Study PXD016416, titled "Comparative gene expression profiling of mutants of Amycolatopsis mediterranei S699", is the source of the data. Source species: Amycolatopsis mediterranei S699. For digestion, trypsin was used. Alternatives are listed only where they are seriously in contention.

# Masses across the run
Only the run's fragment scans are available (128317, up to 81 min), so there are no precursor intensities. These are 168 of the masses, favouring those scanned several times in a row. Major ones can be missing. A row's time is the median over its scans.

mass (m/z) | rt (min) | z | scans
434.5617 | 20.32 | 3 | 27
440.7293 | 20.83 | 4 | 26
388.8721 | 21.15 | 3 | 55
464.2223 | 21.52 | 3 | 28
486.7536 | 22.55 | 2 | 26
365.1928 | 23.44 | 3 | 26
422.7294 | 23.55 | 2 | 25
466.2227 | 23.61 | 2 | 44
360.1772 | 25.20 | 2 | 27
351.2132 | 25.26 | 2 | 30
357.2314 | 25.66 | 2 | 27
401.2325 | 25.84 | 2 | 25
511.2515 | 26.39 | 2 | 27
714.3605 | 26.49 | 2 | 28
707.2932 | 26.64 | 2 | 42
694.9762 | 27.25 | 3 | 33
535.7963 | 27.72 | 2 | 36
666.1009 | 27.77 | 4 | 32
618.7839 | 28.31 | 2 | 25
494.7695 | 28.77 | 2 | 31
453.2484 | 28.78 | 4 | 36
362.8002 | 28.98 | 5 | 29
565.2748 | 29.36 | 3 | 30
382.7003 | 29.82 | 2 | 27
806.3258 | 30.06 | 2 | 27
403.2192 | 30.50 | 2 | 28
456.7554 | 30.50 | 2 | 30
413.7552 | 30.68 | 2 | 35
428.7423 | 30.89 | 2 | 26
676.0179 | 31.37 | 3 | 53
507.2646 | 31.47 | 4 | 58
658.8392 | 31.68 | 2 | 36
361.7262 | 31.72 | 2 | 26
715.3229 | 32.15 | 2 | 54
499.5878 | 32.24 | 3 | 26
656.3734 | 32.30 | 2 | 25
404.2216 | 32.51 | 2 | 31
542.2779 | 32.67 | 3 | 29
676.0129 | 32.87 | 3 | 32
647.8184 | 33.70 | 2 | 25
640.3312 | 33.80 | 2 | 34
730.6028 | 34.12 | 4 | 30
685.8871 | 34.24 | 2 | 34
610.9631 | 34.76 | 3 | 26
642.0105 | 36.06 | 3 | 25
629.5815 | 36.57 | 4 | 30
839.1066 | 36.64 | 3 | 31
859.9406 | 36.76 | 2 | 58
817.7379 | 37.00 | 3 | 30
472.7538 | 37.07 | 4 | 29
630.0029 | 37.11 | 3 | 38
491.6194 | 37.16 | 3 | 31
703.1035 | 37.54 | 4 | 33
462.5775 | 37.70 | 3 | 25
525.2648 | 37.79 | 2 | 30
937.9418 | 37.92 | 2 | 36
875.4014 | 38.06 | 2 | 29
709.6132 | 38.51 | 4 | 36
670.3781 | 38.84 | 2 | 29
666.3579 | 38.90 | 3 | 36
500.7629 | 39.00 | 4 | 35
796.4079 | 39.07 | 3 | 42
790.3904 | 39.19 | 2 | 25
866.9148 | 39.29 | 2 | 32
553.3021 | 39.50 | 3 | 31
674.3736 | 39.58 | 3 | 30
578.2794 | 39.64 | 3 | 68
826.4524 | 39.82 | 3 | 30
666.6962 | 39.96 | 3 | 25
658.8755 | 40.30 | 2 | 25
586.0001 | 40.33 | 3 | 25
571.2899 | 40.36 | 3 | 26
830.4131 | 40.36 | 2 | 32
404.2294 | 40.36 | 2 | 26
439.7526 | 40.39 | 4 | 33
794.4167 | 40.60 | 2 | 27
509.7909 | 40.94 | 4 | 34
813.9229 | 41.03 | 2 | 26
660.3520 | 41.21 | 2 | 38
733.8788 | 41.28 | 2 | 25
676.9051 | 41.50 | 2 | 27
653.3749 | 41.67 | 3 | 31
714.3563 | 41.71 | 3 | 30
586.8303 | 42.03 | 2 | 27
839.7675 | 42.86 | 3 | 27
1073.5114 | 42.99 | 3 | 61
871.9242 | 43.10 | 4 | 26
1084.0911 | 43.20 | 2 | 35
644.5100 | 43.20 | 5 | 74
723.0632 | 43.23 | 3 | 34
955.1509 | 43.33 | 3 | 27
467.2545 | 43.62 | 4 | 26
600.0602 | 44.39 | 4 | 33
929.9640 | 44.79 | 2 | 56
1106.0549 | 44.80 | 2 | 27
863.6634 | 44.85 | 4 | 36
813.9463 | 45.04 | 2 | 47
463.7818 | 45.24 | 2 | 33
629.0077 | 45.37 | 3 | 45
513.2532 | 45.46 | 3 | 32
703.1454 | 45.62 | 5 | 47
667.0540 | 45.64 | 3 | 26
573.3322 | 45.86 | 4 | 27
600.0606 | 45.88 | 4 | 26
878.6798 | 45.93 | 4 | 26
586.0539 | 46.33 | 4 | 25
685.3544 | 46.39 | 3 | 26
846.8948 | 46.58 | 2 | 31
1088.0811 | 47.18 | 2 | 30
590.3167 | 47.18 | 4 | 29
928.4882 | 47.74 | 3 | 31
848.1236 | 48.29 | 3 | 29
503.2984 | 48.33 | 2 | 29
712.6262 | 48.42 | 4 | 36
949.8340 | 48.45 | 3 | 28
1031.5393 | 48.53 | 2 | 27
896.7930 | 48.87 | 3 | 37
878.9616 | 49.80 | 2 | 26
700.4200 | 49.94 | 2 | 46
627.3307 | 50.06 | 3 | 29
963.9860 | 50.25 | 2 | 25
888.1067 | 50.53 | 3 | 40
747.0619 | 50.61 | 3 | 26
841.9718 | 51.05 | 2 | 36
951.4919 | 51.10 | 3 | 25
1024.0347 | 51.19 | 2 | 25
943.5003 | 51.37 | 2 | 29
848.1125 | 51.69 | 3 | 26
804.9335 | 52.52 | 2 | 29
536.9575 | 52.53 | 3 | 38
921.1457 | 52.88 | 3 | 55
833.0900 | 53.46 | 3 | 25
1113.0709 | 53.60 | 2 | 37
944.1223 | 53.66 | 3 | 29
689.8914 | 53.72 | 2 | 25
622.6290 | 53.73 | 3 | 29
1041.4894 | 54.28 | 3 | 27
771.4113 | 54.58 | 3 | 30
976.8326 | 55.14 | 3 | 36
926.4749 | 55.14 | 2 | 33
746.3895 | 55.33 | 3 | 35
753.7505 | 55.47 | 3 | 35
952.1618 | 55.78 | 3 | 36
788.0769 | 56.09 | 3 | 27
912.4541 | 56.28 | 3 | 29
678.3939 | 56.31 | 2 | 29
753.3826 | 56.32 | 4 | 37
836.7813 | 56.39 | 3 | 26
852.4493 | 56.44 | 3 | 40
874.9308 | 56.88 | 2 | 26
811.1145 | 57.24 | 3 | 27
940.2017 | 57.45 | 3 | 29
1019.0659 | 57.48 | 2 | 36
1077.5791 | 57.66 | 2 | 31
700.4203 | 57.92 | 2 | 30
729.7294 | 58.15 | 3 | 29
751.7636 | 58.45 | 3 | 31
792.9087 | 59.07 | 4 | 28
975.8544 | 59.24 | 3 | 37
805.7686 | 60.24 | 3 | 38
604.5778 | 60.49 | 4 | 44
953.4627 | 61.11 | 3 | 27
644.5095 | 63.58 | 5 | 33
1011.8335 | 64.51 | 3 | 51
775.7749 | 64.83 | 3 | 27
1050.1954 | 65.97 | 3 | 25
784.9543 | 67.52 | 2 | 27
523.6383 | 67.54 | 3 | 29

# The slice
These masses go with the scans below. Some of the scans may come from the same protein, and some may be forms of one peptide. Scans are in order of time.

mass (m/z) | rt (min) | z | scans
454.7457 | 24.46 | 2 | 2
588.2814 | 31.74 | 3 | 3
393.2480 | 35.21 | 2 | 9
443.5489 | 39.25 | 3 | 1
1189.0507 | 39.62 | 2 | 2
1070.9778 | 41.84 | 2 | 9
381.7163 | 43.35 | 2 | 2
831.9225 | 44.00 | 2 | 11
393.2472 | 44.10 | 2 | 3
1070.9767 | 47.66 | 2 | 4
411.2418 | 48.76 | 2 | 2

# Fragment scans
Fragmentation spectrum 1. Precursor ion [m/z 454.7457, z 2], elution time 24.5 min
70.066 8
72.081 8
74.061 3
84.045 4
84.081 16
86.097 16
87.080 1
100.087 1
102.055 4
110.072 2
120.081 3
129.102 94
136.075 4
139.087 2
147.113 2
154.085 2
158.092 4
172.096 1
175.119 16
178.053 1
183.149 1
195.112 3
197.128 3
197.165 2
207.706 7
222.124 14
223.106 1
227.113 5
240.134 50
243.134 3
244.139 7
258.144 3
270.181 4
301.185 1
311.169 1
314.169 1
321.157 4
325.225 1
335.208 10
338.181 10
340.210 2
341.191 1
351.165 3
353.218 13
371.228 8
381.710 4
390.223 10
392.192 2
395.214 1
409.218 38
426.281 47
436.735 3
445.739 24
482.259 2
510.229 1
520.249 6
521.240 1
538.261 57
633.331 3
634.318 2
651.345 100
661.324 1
Suggested sequence: EKLEAYR [very high]
Fragment annotation:
- 84.045: immonium E-18
- 84.081: immonium K-17
- 86.097: immonium L/I
- 102.055: a1
- 136.075: immonium Y
- 158.092: y1-17
- 175.119: y1
- 240.134: b2-18
- 243.134: int. LE
- 258.144: b2
- 314.169: int. LEA
- 321.157: y2-17
- 338.181: y2
- 353.218: b3-18
- 371.228: b3
- 381.710: y6-17^2
- 390.223: y6^2
- 392.192: y3-17
- 409.218: y3
- 445.739: precursor-18^2
- 482.259: b4-18
- 520.249: y4-18
- 538.261: y4
- 633.331: y5-18
- 634.318: y5-17
- 651.345: y5

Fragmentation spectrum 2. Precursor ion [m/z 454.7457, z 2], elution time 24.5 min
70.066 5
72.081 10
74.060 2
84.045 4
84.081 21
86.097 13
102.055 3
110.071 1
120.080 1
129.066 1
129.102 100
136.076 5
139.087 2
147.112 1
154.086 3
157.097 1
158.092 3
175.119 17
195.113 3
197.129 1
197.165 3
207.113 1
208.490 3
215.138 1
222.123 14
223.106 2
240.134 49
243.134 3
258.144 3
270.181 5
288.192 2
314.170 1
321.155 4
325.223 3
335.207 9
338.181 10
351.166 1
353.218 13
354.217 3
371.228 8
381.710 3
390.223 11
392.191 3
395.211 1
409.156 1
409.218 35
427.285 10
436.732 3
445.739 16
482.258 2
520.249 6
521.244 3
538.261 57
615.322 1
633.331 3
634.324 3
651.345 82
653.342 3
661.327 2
The same precursor as scan 1 and at about the same time. Shared peaks include scan 1's b2, b3, y1, y2, y3, y4, y5 and y6^2.
Suggested sequence: EKLEAYR [very high]
Fragment annotation:
- 84.045: immonium E-18
- 84.081: immonium K-17
- 86.097: immonium L/I
- 102.055: a1
- 136.076: immonium Y
- 158.092: y1-17
- 175.119: y1
- 215.138: int. LE-28
- 240.134: b2-18
- 243.134: int. LE
- 258.144: b2
- 314.170: int. LEA
- 321.155: y2-17
- 338.181: y2
- 353.218: b3-18
- 371.228: b3
- 381.710: y6-17^2
- 390.223: y6^2
- 392.191: y3-17
- 409.218: y3
- 445.739: precursor-18^2
- 482.258: b4-18
- 520.249: y4-18
- 538.261: y4
- 633.331: y5-18
- 634.324: y5-17
- 651.345: y5

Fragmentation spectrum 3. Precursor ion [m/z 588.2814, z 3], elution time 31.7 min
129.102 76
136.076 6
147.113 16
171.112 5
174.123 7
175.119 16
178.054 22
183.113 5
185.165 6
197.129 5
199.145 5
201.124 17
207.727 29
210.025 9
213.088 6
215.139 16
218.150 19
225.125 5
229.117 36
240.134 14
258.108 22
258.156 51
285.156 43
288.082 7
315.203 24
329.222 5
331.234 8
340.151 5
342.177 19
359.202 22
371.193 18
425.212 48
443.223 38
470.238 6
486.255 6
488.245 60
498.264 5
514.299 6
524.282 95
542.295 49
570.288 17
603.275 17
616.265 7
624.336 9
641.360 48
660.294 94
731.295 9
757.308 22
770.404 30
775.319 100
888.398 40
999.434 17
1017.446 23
Suggested sequence: no confident match

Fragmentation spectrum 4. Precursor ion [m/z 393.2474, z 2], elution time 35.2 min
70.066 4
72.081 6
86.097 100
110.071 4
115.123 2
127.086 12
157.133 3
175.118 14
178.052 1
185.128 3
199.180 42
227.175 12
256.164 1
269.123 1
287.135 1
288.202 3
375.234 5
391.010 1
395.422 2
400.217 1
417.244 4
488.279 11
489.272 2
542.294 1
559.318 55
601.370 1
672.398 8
Suggested sequence: LLAALER [high]
Fragment annotation:
- 86.097: immonium L/I
- 157.133: int. LA-28
- 175.118: y1
- 185.128: int. LA
- 199.180: a2
- 227.175: b2
- 256.164: int. LAA
- 287.135: y2-17
- 400.217: y3-17
- 417.244: y3
- 488.279: y4
- 542.294: y5-17
- 559.318: y5
- 672.398: y6

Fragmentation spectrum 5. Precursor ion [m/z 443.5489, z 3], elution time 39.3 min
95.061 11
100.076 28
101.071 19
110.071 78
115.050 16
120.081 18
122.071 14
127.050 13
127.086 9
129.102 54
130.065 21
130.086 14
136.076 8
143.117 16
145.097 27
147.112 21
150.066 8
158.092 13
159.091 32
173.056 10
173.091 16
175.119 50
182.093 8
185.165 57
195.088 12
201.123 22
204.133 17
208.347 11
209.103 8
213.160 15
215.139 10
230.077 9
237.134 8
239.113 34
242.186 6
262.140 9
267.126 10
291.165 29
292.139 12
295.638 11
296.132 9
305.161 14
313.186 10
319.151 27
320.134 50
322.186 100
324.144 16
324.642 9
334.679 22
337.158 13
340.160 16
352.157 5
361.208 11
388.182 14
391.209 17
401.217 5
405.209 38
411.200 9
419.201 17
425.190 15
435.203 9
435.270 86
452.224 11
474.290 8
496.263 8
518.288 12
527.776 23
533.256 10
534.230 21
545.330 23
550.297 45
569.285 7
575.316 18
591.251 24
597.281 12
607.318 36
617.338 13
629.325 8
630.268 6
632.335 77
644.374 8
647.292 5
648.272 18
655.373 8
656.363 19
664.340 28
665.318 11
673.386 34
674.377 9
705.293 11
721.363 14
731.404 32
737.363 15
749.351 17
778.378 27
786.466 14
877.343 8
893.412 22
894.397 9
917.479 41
Suggested sequence: QAHVDGGGGDIFR [very high]
Fragment annotation:
- 101.071: a1
- 110.071: immonium H
- 115.050: int. GG
- 120.081: immonium F
- 158.092: y1-17
- 173.056: int. DG
- 175.119: y1
- 182.093: b2-18
- 209.103: int. AH
- 230.077: int. DGG
- 237.134: int. HV
- 267.126: b5-18^2
- 295.638: b6-18^2
- 296.132: b6-17^2
- 305.161: y2-17
- 319.151: b3-18
- 320.134: b3-17
- 322.186: y2
- 324.144: b7-18^2
- 324.642: b7-17^2
- 337.158: b3
- 419.201: b4-17
- 435.270: y3
- 534.230: b5-17
- 550.297: y4
- 591.251: b6-17
- 607.318: y5
- 647.292: b7-18
- 648.272: b7-17
- 664.340: y6
- 705.293: b8-17
- 721.363: y7
- 778.378: y8
- 877.343: b10-17
- 893.412: y9

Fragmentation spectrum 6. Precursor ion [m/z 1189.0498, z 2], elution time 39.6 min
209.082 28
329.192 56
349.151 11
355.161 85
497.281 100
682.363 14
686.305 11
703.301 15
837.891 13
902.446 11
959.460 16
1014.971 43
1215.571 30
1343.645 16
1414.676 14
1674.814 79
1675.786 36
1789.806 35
Suggested sequence: unidentified

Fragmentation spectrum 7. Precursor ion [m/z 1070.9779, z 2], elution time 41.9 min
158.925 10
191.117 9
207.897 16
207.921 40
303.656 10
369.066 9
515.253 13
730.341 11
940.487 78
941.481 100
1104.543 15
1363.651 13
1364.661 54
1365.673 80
Suggested sequence: FAGEEDEPYYPINTPENR [low]
Fragment annotation:
- 191.117: a2
- 515.253: y4
- 730.341: y6
- 940.487: y8
- 1363.651: y11

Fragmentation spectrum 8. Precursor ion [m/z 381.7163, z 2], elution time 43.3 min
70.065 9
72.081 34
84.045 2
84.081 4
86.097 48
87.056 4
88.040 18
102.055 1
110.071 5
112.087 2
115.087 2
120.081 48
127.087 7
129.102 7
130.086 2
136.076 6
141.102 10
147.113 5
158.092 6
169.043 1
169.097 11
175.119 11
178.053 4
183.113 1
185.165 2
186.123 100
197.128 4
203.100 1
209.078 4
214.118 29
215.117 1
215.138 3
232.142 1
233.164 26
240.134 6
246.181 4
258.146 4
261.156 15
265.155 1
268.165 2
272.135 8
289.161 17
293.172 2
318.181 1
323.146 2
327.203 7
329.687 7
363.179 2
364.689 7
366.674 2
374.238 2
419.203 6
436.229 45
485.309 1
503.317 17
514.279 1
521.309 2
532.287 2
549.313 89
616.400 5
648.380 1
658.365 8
Suggested sequence: NVLFGGR [very high]
Fragment annotation:
- 72.081: immonium V
- 86.097: immonium L/I
- 87.056: a1
- 112.087: immonium R-17
- 120.081: immonium F
- 158.092: y1-17
- 175.119: y1
- 186.123: a2
- 214.118: b2
- 232.142: y2
- 272.135: y3-17
- 289.161: y3
- 318.181: int. LFG
- 327.203: b3
- 419.203: y4-17
- 436.229: y4
- 532.287: y5-17
- 549.313: y5
- 648.380: y6

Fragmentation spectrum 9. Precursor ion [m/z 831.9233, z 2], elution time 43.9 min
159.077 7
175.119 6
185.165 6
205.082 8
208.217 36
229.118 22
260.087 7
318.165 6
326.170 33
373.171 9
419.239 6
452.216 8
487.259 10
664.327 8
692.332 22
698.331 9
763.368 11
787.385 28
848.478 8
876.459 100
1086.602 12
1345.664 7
Suggested sequence: IAPHLTDGAPLDGSLDA [high]
Fragment annotation:
- 205.082: y2
- 229.118: int. LD
- 260.087: int. DGS
- 318.165: y3
- 326.170: int. PLD
- 373.171: int. LDGS
- 419.239: b4
- 487.259: b10^2
- 664.327: b14-18^2
- 787.385: y8
- 876.459: b9
- 1086.602: b11
- 1345.664: b14

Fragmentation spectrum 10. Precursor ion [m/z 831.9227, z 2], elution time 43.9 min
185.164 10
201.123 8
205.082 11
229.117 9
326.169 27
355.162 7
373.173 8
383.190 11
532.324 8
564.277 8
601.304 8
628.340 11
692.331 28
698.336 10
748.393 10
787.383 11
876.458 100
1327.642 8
The same precursor as scan 9 and at about the same time. Recurring here: scan 9's b9, y2 and y8.
Suggested sequence: IAPHLTDGAPLDGSLDA [high]
Fragment annotation:
- 201.123: int. SL
- 205.082: y2
- 229.117: int. LD
- 326.169: int. PLD
- 373.173: int. LDGS
- 383.190: int. PLDG
- 532.324: b5
- 564.277: int. PHLTD
- 748.393: b7
- 787.383: y8
- 876.458: b9

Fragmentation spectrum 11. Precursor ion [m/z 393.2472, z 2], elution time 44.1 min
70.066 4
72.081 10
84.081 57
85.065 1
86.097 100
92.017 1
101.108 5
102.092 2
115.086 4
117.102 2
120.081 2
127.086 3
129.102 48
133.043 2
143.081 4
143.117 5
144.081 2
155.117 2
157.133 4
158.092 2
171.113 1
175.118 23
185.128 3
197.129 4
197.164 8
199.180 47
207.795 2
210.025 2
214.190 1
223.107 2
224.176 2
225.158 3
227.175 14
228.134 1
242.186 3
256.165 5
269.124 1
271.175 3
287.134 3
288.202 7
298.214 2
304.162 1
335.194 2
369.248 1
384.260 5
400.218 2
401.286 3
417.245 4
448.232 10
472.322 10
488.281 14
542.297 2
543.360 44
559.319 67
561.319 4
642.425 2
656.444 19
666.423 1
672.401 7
The same precursor as scan 4, but 9 min later. The peaks in common include that scan's b2, y1, y3, y4, y5 and y6.
Suggested sequence: LLAALER [high]
Fragment annotation:
- 86.097: immonium L/I
- 115.086: int. AA-28
- 143.081: int. AA
- 157.133: int. LA-28
- 158.092: y1-17
- 175.118: y1
- 185.128: int. LA
- 199.180: a2
- 227.175: b2
- 256.165: int. LAA
- 287.134: y2-17
- 298.214: b3
- 304.162: y2
- 369.248: b4
- 400.218: y3-17
- 417.245: y3
- 488.281: y4
- 542.297: y5-17
- 559.319: y5
- 672.401: y6

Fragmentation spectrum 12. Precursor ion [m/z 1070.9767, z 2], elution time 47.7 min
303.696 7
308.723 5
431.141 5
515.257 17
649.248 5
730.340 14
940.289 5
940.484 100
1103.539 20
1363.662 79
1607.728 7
Suggested sequence: FAGEEDEPYYPINTPENR [high]
Fragment annotation:
- 431.141: int. GEED
- 515.257: y4
- 649.248: b6
- 730.340: y6
- 940.484: y8
- 1103.539: y9
- 1363.662: y11
- 1607.728: y13

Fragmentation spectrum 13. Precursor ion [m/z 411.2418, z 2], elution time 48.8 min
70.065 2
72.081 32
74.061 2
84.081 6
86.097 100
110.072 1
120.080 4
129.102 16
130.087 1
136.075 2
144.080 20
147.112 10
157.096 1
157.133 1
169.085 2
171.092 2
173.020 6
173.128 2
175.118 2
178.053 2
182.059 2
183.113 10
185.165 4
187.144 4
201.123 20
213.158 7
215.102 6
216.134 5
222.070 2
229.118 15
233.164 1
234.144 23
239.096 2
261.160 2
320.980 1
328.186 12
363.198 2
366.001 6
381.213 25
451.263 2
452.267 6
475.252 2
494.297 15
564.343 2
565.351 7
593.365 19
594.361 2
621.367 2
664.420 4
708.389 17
Suggested sequence: LDVLFSK [very high]
Fragment annotation:
- 72.081: immonium V
- 84.081: immonium K-17
- 86.097: immonium L/I
- 120.080: immonium F
- 129.102: y1-18
- 130.087: y1-17
- 147.112: y1
- 185.165: int. VL-28
- 201.123: a2
- 213.158: int. VL
- 215.102: int. DV
- 216.134: y2-18
- 229.118: b2
- 233.164: int. LF-28
- 234.144: y2
- 261.160: int. LF
- 328.186: b3
- 363.198: y3-18
- 381.213: y3
- 475.252: int. DVLF
- 494.297: y4
- 593.365: y5
- 708.389: y6

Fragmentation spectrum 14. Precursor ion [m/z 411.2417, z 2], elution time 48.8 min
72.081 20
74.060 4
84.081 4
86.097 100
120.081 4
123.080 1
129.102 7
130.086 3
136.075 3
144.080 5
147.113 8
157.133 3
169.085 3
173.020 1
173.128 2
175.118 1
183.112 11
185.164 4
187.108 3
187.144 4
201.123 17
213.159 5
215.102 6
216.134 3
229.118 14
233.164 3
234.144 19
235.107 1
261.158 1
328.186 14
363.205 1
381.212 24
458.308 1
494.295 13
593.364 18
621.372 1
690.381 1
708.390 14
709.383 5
Same precursor as scan 13 and at about the same time. The peaks in common include scan 13's b2, b3, y1, y2, y3, y4, y5 and y6.
Suggested sequence: LDVLFSK [very high]
Fragment annotation:
- 72.081: immonium V
- 84.081: immonium K-17
- 86.097: immonium L/I
- 120.081: immonium F
- 129.102: y1-18
- 130.086: y1-17
- 147.113: y1
- 185.164: int. VL-28
- 187.108: int. DV-28
- 201.123: a2
- 213.159: int. VL
- 215.102: int. DV
- 216.134: y2-18
- 229.118: b2
- 233.164: int. LF-28
- 234.144: y2
- 235.107: int. FS
- 261.158: int. LF
- 328.186: b3
- 363.205: y3-18
- 381.212: y3
- 494.295: y4
- 593.364: y5
- 690.381: y6-18
- 708.390: y6

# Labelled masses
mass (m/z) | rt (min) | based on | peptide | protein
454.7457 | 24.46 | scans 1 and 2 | EKLEAYR | UDP-galactopyranose mutase (A0A9R0NQG3)
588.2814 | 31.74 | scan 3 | unknown | -
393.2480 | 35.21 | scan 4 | LLAALER | -
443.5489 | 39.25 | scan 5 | QAHVDGGGGDIFR | Antibiotic biosynthesis monooxygenase (A0A9R0NX96)
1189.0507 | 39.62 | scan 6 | unknown | -
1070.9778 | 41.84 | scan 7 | FAGEEDEPYYPINTPENR (uncertain) | UDP-galactopyranose mutase (A0A9R0NQG3), if the peptide is right
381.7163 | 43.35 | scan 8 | NVLFGGR | UDP-galactopyranose mutase (A0A9R0NQG3)
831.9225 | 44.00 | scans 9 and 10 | IAPHLTDGAPLDGSLDA | UDP-galactopyranose mutase (A0A9R0NQG3)
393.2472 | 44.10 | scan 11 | LLAALER | -
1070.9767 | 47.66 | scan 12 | FAGEEDEPYYPINTPENR | UDP-galactopyranose mutase (A0A9R0NQG3)
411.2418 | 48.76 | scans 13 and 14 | LDVLFSK | Antibiotic biosynthesis monooxygenase (A0A9R0NX96)

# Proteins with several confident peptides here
- Scans 1, 2, 8, 9, 10 and 12: 4 peptides of UDP-galactopyranose mutase (RAM_01135, A0A9R0NQG3). These scans cover residues 326-350, 361-367 and 391-407 of its 407 residues. Scan 7 may belong here too.
- Scans 5, 13 and 14: 2 peptides of Antibiotic biosynthesis monooxygenase (RAM_19225, A0A9R0NX96). These scans cover residues 81-93 and 111-117 of its 124 residues.